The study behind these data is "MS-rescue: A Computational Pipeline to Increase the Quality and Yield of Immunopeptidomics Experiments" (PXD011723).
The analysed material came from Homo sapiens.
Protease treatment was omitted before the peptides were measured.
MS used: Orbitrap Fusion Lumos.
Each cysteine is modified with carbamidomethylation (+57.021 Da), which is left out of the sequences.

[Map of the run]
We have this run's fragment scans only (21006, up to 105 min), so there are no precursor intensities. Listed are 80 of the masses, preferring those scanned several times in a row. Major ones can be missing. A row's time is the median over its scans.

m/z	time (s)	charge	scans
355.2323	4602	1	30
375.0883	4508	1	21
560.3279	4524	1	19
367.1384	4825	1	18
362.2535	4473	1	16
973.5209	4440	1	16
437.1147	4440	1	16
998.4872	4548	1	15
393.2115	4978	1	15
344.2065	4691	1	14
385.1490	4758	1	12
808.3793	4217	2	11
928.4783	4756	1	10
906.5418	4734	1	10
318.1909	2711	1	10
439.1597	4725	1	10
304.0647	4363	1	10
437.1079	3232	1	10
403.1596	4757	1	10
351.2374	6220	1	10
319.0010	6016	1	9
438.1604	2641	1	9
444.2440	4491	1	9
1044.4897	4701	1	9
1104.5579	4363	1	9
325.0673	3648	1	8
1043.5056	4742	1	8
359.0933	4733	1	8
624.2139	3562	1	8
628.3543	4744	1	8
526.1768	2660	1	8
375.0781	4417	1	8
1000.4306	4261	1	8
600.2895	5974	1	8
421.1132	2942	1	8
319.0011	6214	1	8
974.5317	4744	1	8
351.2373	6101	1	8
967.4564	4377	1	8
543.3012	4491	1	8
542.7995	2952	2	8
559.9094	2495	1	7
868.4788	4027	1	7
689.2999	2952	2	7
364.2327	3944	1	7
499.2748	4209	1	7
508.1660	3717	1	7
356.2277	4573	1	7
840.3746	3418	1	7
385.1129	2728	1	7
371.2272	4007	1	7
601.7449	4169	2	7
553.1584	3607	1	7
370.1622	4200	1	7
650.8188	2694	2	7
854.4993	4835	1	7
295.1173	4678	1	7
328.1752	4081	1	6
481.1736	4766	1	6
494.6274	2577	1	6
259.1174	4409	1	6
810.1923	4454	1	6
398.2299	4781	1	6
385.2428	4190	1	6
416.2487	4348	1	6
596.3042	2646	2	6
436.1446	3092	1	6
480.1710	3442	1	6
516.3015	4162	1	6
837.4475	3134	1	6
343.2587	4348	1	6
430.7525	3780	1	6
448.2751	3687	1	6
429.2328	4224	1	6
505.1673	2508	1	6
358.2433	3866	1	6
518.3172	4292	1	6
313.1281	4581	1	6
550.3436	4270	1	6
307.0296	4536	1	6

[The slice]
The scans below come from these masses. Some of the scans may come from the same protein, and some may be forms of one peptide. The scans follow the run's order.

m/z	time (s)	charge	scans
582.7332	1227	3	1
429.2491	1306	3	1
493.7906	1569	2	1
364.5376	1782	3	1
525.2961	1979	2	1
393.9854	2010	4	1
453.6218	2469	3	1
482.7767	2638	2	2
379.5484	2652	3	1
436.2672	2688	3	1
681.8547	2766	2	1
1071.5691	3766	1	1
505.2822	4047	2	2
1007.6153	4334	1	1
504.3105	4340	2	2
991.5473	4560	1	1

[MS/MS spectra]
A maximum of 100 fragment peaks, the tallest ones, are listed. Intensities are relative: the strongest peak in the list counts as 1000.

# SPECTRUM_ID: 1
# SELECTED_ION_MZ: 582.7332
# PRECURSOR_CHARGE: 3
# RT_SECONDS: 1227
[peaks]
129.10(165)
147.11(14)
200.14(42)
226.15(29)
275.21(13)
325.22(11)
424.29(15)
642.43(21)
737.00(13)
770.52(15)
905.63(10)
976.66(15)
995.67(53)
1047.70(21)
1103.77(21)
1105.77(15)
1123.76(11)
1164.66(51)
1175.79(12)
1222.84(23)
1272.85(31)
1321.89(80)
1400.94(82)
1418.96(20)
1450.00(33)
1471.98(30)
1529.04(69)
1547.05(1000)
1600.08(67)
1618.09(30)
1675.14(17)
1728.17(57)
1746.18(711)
Annotation: none
Peptide: no confident match

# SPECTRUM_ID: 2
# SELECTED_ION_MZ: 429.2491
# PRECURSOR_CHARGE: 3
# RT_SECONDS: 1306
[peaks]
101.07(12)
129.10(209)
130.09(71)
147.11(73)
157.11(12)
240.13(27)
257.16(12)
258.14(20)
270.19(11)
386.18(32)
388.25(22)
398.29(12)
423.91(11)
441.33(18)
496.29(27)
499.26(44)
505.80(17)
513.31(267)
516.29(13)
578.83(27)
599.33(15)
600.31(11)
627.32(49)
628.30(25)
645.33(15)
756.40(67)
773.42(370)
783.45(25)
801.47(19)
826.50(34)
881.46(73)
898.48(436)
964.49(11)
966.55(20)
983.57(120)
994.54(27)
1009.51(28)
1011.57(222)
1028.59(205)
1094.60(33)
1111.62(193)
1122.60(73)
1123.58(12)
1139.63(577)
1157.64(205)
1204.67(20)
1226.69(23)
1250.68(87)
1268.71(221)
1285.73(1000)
Annotation:
* 147.11 = y1 +K
* 388.25 = y3 +LQ
* 773.42 = y6 +NRD
* 270.19 = b2 +RL
* 398.29 = b3 +K
* 513.31 = b4 +D
* 257.16 = b4^2
* 783.45 = b6 +NR
* 898.48 = b7 +D
* 1011.57 = b8 +L
* 1139.63 = b9 +Q
* 129.10 = y1-18
* 130.09 = y1-17
* 258.14 = y2-17
* 756.40 = y6-17
* 1111.62 = y9-18
* 496.29 = b4-17
* 881.46 = b7-17
* 994.54 = b8-17
* 1122.60 = b9-17
* 983.57 = a8
* 1285.73 = p
* 386.18 = internal DNR
* 499.26 = internal NRDL
* 101.07 = immonium Q
Peptide: RLKDNRDLQK - very strong
Source protein: Spectrin beta chain, non-erythrocytic 1 (SPTBN1, Q01082)

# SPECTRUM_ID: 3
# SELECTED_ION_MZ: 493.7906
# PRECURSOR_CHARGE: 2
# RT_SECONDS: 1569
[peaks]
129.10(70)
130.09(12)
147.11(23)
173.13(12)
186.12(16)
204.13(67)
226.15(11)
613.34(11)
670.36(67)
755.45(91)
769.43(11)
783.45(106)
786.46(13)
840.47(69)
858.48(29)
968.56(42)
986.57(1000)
Annotation:
* 147.11 = y1 +K
* 204.13 = y2 +G
* 786.46 = y8
* 613.34 = b6
* 670.36 = b7 +G
* 783.45 = b8 +I
* 840.47 = b9 +G
* 129.10 = y1-18
* 130.09 = y1-17
* 186.12 = y2-18
* 769.43 = y8-17
* 173.13 = a2
* 755.45 = a8
* 986.57 = p
Peptide: SIRQAGGIGK - very strong
Source protein: WASH complex subunit 1 (WASHC1, A8K0Z3) (or a close relative)

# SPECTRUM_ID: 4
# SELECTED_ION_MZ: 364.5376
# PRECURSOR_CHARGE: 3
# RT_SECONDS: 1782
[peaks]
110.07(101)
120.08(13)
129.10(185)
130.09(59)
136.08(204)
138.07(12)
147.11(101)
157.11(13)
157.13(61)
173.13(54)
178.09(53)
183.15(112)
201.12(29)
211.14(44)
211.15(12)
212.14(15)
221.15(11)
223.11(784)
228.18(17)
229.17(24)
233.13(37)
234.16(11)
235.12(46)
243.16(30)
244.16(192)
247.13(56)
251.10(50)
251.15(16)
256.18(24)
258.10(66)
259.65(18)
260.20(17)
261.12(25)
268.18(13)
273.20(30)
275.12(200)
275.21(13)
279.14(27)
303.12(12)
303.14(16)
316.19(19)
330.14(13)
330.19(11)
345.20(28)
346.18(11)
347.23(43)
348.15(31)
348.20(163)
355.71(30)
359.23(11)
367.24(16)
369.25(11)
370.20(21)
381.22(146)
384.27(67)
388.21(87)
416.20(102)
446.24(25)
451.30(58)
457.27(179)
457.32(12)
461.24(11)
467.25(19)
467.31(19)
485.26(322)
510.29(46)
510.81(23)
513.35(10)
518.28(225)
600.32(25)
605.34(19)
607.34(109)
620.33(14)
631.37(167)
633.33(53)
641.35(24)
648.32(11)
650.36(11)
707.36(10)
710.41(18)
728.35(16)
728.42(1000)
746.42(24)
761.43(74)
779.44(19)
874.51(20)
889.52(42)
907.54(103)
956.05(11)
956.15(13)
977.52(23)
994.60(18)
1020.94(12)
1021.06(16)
Annotation:
* 147.11 = y1 +K
* 244.16 = y2 +P
* 381.22 = y3 +H
* 518.28 = y4 +H
* 259.65 = y4^2
* 631.37 = y5 +L
* 316.19 = y5^2
* 728.42 = y6 +P
* 446.24 = y7^2 +Y
* 201.12 = b2 +IS
* 461.24 = b4 +YP
* 129.10 = y1-18
* 130.09 = y1-17
* 346.18 = b3-18
* 173.13 = a2
* 330.14 = internal SYP-18
* 348.15 = internal SYP
* 348.20 = internal PLH
* 388.21 = internal LHH
* 485.26 = internal PLHH
* 110.07 = immonium H
* 136.08 = immonium Y
Peptide: ISYPLHHPK - very strong
Source protein: Testis-expressed protein 30 (TEX30, Q5JUR7)

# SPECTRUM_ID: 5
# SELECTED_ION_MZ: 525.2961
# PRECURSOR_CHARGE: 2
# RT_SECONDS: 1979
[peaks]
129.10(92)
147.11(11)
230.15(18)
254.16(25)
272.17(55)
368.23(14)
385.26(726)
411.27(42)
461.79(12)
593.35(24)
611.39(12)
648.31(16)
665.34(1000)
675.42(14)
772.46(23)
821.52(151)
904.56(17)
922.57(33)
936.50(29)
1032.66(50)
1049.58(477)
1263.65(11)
Annotation:
* 385.26 = y3 +PRL
* 665.34 = b7
* 368.23 = y3-17
* 648.31 = b7-17
* 1049.58 = p
* 254.16 = internal PR
Peptide: APRAGPDPRL - weak
Source protein: G1/S-specific cyclin-D3 (CCND3, P30281), if the peptide is right

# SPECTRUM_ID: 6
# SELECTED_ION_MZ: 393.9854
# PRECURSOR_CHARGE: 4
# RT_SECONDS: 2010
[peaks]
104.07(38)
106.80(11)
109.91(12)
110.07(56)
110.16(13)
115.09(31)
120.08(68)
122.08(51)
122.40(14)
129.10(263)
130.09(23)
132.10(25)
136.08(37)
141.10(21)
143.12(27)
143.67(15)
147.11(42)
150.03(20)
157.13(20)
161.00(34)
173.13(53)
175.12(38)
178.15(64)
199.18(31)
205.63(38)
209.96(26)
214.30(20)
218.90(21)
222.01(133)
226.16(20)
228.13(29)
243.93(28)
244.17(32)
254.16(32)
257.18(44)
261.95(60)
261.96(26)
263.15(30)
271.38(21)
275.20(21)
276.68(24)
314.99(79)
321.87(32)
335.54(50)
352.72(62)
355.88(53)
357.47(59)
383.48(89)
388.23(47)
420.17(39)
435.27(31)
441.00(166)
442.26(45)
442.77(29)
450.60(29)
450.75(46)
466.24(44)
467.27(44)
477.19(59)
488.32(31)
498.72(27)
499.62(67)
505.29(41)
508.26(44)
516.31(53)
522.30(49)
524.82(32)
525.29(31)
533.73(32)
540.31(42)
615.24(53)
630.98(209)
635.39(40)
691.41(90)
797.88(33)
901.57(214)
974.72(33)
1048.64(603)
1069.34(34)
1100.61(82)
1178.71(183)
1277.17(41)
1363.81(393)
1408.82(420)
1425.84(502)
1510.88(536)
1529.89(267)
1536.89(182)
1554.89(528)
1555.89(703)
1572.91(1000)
Annotation:
* 435.27 = y3 +LRF
* 522.30 = y4 +S
* 635.39 = y5 +I
* 1048.64 = y8 +TRR
* 524.82 = y8^2
* 254.16 = b2 +RP
* 205.63 = b3^2 +R
* 525.29 = b4 +D
* 263.15 = b4^2
* 516.31 = y8-17^2
* 508.26 = b4-17
* 1572.91 = p
* 120.08 = immonium F
Peptide: RPRDTRRISLRF - strong
Source protein: Piezo-type mechanosensitive ion channel component 1 (PIEZO1, Q92508)

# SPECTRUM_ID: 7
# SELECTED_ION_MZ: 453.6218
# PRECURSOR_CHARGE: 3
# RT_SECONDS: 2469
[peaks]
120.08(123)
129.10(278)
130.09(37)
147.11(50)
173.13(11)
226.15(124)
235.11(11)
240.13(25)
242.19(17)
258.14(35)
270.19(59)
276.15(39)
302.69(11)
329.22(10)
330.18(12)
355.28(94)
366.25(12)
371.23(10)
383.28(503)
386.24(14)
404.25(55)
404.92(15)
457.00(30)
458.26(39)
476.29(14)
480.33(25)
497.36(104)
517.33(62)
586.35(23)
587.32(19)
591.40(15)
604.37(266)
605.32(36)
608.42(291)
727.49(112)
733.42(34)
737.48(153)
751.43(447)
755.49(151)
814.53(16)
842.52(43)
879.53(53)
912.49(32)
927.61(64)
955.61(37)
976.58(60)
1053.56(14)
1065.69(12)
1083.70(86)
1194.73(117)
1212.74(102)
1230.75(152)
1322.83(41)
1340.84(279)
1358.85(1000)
Annotation:
* 147.11 = y1 +K
* 276.15 = y2 +E
* 404.25 = y3 +K
* 517.33 = y4 +L
* 604.37 = y5 +S
* 302.69 = y5^2
* 751.43 = y6 +F
* 879.53 = y7 +K
* 976.58 = y8 +P
* 270.19 = b2 +RL
* 383.28 = b3 +L
* 480.33 = b4 +P
* 608.42 = b5 +K
* 755.49 = b6 +F
* 842.52 = b7 +S
* 955.61 = b8 +L
* 1083.70 = b9 +K
* 1212.74 = b10 +E
* 129.10 = y1-18
* 130.09 = y1-17
* 258.14 = y2-18
* 386.24 = y3-18
* 586.35 = y5-18
* 733.42 = y6-18
* 366.25 = b3-17
* 591.40 = b5-17
* 737.48 = b6-18
* 1065.69 = b9-18
* 1194.73 = b10-18
* 355.28 = a3
* 727.49 = a6
* 814.53 = a7
* 927.61 = a8
* 1358.85 = p
* 226.15 = internal PK
* 235.11 = internal FS
* 242.19 = internal LK
* 329.22 = internal SLK
* 371.23 = internal LKE
* 458.26 = internal SLKE
* 476.29 = internal KFSL
* 120.08 = immonium F
Peptide: RLLPKFSLKEK - very strong
Source protein: Condensin-2 complex subunit D3 (NCAPD3, P42695)

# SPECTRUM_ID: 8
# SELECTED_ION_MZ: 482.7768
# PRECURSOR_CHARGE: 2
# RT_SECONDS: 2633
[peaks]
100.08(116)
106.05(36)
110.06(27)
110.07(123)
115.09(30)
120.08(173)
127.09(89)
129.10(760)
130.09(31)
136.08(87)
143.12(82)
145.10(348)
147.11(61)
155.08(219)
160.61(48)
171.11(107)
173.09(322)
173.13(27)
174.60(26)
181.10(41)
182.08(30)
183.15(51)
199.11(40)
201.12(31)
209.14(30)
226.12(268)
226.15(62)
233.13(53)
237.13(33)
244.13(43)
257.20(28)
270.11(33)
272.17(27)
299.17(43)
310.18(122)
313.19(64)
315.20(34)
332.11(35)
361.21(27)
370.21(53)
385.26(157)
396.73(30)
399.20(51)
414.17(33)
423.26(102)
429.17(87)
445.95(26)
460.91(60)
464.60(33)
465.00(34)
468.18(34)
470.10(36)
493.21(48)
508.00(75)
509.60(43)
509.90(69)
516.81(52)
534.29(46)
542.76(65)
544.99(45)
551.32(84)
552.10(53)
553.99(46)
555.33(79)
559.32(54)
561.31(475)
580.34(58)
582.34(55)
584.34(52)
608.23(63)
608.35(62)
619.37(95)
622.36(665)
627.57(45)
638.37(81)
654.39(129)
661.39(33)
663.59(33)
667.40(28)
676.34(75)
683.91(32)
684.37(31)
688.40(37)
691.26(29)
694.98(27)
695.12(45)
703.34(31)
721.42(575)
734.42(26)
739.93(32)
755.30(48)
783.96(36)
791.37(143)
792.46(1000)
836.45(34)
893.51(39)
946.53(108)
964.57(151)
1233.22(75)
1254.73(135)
Annotation:
* 147.11 = y1 +K
* 310.18 = y2 +Y
* 423.26 = y3 +L
* 551.32 = y4 +Q
* 622.36 = y5 +A
* 721.42 = y6 +V
* 361.21 = y6^2
* 792.46 = y7 +A
* 396.73 = y7^2
* 893.51 = y8 +T
* 173.09 = b2 +AT
* 244.13 = b3 +A
* 129.10 = y1-18
* 130.09 = y1-17
* 534.29 = y4-17
* 155.08 = b2-18
* 226.12 = b3-18
* 145.10 = a2
* 143.12 = internal AV-28
* 171.11 = internal AV
* 299.17 = internal VAQ
* 313.19 = internal AQL
* 370.21 = internal AVAQ
* 136.08 = immonium Y
Peptide: ATAVAQLYK - very strong
Source protein: HUWE1-associated protein modifying stress responses 1 (HAPSTR1, Q14CZ0) (or a close relative)

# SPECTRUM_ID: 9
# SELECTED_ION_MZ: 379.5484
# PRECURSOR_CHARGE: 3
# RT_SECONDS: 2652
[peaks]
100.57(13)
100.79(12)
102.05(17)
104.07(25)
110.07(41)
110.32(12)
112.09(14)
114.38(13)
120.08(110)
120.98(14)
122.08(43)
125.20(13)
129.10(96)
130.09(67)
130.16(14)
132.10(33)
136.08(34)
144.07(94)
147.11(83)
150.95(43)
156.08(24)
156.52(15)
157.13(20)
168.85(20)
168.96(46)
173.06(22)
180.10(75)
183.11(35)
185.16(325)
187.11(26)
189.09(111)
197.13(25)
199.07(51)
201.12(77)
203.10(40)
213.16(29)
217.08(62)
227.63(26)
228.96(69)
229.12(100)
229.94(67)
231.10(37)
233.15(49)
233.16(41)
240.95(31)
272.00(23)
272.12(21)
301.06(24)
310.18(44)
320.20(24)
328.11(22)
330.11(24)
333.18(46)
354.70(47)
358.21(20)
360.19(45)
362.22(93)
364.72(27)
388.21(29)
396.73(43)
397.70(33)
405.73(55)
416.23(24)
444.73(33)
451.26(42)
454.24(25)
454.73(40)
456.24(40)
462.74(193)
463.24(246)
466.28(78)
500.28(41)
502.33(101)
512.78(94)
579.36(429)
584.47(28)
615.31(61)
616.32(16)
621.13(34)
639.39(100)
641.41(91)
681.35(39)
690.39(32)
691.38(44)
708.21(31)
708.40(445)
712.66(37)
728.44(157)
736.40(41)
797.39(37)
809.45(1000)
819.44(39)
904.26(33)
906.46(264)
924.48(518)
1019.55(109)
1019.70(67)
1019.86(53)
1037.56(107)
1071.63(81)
Annotation:
* 147.11 = y1 +K
* 310.18 = y2 +Y
* 466.28 = y3 +R
* 579.36 = y4 +L
* 708.40 = y5 +E
* 354.70 = y5^2
* 809.45 = y6 +T
* 924.48 = y7 +D
* 462.74 = y7^2
* 1037.56 = y8 +L
* 213.16 = b2 +VL
* 129.10 = y1-18
* 130.09 = y1-17
* 690.39 = y5-18
* 691.38 = y5-17
* 906.46 = y7-18
* 1019.55 = y8-18
* 185.16 = a2
* 189.09 = internal DT-28
* 199.07 = internal DT-18
* 201.12 = internal LD-28
* 203.10 = internal TE-28
* 217.08 = internal DT
* 229.12 = internal LD
* 231.10 = internal TE
* 500.28 = internal TELR
* 102.05 = immonium E
* 112.09 = immonium R-17
* 136.08 = immonium Y
Peptide: VLDTELRYK - very strong
Source protein: Protein SON (SON, P18583)

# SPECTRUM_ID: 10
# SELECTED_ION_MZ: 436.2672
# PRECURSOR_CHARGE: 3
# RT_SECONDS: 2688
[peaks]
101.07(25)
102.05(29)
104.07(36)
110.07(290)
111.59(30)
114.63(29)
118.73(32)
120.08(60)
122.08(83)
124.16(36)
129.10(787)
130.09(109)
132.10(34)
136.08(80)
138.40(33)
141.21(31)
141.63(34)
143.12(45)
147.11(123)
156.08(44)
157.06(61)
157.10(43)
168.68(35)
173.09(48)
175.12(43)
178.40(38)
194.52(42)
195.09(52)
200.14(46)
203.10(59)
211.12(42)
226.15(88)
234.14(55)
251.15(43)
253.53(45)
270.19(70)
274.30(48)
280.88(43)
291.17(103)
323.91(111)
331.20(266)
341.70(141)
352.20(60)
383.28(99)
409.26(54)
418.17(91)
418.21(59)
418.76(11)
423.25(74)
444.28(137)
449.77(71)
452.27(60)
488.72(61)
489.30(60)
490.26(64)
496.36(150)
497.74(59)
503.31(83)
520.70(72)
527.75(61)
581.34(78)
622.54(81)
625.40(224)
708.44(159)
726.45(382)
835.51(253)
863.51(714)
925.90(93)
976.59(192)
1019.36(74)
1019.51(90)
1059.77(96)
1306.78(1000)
Annotation:
* 147.11 = y1 +K
* 234.14 = y2 +S
* 331.20 = y3 +P
* 444.28 = y4 +L
* 581.34 = y5 +H
* 291.17 = y5^2
* 341.70 = y6^2 +T
* 270.19 = b2 +RL
* 383.28 = b3 +L
* 496.36 = b4 +L
* 625.40 = b5 +E
* 726.45 = b6 +T
* 863.51 = b7 +H
* 976.59 = b8 +L
* 129.10 = y1-18
* 130.09 = y1-17
* 157.10 = y3-18^2
* 708.44 = b6-18
* 423.25 = b7-18^2
* 835.51 = a7
* 1306.78 = p
* 251.15 = internal HL
* 352.20 = internal THL
* 102.05 = immonium E
* 110.07 = immonium H
Peptide: RLLLETHLPSK - very strong
Source protein: Nucleolar protein 56 (NOP56, O00567)

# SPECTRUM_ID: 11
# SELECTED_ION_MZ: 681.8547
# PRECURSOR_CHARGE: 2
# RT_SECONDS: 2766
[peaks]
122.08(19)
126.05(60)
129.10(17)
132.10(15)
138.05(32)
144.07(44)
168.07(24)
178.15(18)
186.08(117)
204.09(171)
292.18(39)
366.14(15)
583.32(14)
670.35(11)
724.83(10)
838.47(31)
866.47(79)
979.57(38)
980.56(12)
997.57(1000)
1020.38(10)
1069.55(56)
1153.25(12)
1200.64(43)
Annotation: none
Peptide: unidentified

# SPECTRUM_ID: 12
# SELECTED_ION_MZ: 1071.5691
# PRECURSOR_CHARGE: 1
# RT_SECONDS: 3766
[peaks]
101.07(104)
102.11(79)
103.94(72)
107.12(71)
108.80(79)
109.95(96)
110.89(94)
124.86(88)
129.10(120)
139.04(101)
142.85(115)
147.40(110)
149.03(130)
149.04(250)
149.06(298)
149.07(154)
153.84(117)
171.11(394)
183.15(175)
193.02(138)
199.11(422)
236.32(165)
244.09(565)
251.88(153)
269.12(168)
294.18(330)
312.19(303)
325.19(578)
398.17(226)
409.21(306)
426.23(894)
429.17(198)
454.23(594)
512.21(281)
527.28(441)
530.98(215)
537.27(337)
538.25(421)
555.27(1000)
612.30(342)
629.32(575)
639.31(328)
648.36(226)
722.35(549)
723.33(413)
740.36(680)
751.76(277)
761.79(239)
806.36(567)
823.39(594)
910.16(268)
Annotation:
* 199.11 = b2 +TP
* 312.19 = b3 +I
* 426.23 = b4 +N
* 555.27 = b5 +E
* 612.30 = b6 +G
* 740.36 = b7 +Q
* 537.27 = b5-18
* 538.25 = b5-17
* 722.35 = b7-18
* 723.33 = b7-17
* 823.39 = b8-18
* 171.11 = a2
* 527.28 = a5
* 244.09 = internal NE
* 325.19 = internal PIN
* 429.17 = internal NEGQ
* 454.23 = internal PINE
* 639.31 = internal PINEGQ
* 101.07 = immonium Q
Peptide: TPINEGQTVL - very strong
Source protein: TATA element modulatory factor (TMF1, P82094)

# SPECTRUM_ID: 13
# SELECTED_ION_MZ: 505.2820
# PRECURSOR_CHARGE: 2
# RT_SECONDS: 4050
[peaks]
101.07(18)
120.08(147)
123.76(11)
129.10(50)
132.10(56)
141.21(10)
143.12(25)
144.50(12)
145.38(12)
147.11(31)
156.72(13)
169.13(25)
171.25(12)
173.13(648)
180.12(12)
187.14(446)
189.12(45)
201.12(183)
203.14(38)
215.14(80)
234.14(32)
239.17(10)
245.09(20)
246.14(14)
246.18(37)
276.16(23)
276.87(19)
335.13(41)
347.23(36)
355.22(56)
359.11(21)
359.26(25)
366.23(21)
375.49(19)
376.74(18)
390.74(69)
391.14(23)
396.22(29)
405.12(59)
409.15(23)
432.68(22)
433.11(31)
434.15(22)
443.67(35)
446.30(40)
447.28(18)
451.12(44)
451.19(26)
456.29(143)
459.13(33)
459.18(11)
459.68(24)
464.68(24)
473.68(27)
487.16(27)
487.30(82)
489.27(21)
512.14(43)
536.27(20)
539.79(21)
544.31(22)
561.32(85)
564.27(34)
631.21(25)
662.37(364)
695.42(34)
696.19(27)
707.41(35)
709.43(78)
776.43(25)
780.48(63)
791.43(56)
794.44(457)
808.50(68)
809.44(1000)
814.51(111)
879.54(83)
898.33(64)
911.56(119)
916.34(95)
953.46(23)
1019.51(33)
Annotation:
* 147.11 = y1 +K
* 246.18 = y2 +V
* 359.26 = y3 +L
* 446.30 = y4 +S
* 561.32 = y5 +D
* 662.37 = y6 +T
* 809.44 = y7 +F
* 201.12 = b2 +SL
* 564.27 = b5 +FTD
* 129.10 = y1-18
* 215.14 = y4-17^2
* 791.43 = y7-18
* 396.22 = y7-18^2
* 173.13 = a2
* 120.08 = immonium F
Peptide: SLFTDSLVK - very strong
Source protein: eIF5-mimic protein 1 (BZW2, Q9Y6E2)

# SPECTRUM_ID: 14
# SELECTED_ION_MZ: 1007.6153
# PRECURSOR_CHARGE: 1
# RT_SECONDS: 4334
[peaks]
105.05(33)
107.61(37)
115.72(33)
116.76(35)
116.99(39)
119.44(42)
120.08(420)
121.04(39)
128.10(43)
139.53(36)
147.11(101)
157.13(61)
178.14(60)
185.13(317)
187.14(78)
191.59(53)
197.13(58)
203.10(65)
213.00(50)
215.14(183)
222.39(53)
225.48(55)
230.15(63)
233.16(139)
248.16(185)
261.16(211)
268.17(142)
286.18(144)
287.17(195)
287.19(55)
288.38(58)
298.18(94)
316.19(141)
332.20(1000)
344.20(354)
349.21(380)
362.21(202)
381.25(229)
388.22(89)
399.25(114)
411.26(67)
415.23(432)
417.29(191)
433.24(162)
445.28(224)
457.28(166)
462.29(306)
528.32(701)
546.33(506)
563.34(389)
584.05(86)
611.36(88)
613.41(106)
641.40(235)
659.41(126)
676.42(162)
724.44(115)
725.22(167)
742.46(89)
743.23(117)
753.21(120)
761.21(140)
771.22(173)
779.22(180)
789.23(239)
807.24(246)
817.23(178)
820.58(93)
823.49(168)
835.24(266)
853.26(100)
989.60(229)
Annotation:
* 147.11 = y1 +K
* 248.16 = y2 +T
* 349.21 = y3 +T
* 462.29 = y4 +L
* 563.34 = y5 +T
* 676.42 = y6 +L
* 823.49 = y7 +F
* 185.13 = b2 +AL
* 332.20 = b3 +F
* 445.28 = b4 +L
* 546.33 = b5 +T
* 659.41 = b6 +L
* 230.15 = y2-18
* 528.32 = b5-18
* 641.40 = b6-18
* 157.13 = a2
* 417.29 = a4
* 989.60 = p-18
* 187.14 = internal LT-28
* 197.13 = internal LT-18
* 203.10 = internal TT
* 215.14 = internal LT
* 233.16 = internal LF-28
* 261.16 = internal LF
* 298.18 = internal TLT-18
* 316.19 = internal TLT
* 344.20 = internal FLT-18
* 362.21 = internal FLT
* 120.08 = immonium F
Peptide: ALFLTLTTK - very strong
Source protein: Cytochrome c oxidase subunit 2 (MT-CO2, P00403)

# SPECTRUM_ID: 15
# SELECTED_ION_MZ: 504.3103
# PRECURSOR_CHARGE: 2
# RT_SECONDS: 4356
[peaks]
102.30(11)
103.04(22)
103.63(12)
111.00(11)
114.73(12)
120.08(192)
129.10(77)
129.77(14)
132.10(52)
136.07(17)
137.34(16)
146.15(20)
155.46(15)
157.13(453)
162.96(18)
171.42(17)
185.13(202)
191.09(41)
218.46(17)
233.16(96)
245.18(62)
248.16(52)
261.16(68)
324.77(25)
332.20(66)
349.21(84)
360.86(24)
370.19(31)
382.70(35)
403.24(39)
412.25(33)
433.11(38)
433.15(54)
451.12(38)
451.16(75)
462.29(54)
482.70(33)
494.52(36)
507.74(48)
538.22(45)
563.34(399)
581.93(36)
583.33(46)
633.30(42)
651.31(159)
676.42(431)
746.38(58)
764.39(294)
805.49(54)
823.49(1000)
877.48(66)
The same neutral mass as scan 14, in a different charge state and at about the same time. Recurring here: scan 14's b2, b3, y2, y3, y4, y5, y6 and y7.
Annotation:
* 248.16 = y2 +TK
* 349.21 = y3 +T
* 462.29 = y4 +L
* 563.34 = y5 +T
* 676.42 = y6 +L
* 823.49 = y7 +F
* 412.25 = y7^2
* 185.13 = b2 +AL
* 332.20 = b3 +F
* 129.10 = y1-18
* 403.24 = y7-18^2
* 157.13 = a2
* 233.16 = internal LF-28
* 261.16 = internal LF
* 120.08 = immonium F
Peptide: ALFLTLTTK - very strong
Source protein: Cytochrome c oxidase subunit 2 (MT-CO2, P00403)

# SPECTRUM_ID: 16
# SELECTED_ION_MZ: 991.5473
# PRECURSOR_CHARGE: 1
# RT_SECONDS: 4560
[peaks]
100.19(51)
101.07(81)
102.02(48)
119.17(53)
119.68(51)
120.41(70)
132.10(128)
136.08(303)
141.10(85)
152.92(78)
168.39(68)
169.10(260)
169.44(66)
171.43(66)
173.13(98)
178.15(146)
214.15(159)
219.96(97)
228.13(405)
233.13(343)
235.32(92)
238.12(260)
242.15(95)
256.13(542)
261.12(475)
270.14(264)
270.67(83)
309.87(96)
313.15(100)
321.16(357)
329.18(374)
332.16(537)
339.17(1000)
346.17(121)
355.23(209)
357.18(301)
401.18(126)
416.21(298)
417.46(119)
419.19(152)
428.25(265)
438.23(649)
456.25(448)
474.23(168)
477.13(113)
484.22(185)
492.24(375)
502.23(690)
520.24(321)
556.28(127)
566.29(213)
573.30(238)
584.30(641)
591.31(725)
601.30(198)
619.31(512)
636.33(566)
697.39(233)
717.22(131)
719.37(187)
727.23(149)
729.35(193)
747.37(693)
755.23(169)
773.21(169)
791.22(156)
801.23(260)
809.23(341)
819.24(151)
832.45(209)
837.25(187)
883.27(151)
Annotation:
* 132.10 = y1 +L
* 261.12 = b2 +YP
* 332.16 = b3 +A
* 419.19 = b4 +S
* 520.24 = b5 +T
* 619.31 = b6 +V
* 747.37 = b7 +Q
* 355.23 = y3-18
* 401.18 = b4-18
* 502.23 = b5-18
* 601.30 = b6-18
* 729.35 = b7-18
* 233.13 = a2
* 492.24 = a5
* 591.31 = a6
* 719.37 = a7
* 238.12 = internal PAS-18
* 256.13 = internal PAS
* 329.18 = internal TVQ
* 357.18 = internal PAST
* 416.21 = internal STVQ
* 456.25 = internal PASTV
* 584.30 = internal PASTVQ
* 101.07 = immonium Q
* 136.08 = immonium Y
Peptide: YPASTVQIL - very strong
Source protein: Nucleolar protein 56 (NOP56, O00567)

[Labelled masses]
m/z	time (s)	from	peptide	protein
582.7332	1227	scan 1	unknown	-
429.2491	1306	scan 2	RLKDNRDLQK	SPTBN1
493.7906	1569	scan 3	SIRQAGGIGK	WASHC1 (or a close relative)
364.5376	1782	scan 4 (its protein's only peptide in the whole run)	ISYPLHHPK	TEX30 (rests on one peptide)
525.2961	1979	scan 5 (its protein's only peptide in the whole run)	APRAGPDPRL (uncertain)	CCND3, if the peptide is right (rests on one peptide)
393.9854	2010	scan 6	RPRDTRRISLRF	PIEZO1
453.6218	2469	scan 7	RLLPKFSLKEK	NCAPD3
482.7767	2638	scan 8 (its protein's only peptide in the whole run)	ATAVAQLYK	HAPSTR1 (or a close relative) (rests on one peptide)
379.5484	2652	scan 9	VLDTELRYK	SON
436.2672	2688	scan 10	RLLLETHLPSK	NOP56
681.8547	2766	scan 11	unknown	-
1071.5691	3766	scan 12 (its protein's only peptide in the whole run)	TPINEGQTVL	TMF1 (rests on one peptide)
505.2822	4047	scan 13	SLFTDSLVK	BZW2
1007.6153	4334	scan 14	ALFLTLTTK	MT-CO2
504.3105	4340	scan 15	ALFLTLTTK	MT-CO2
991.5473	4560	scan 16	YPASTVQIL	NOP56

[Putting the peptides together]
- Scans 10 and 16: 2 peptides of Nucleolar protein 56 (NOP56, O00567). These scans cover residues 77-87 and 321-329 of its 594 residues.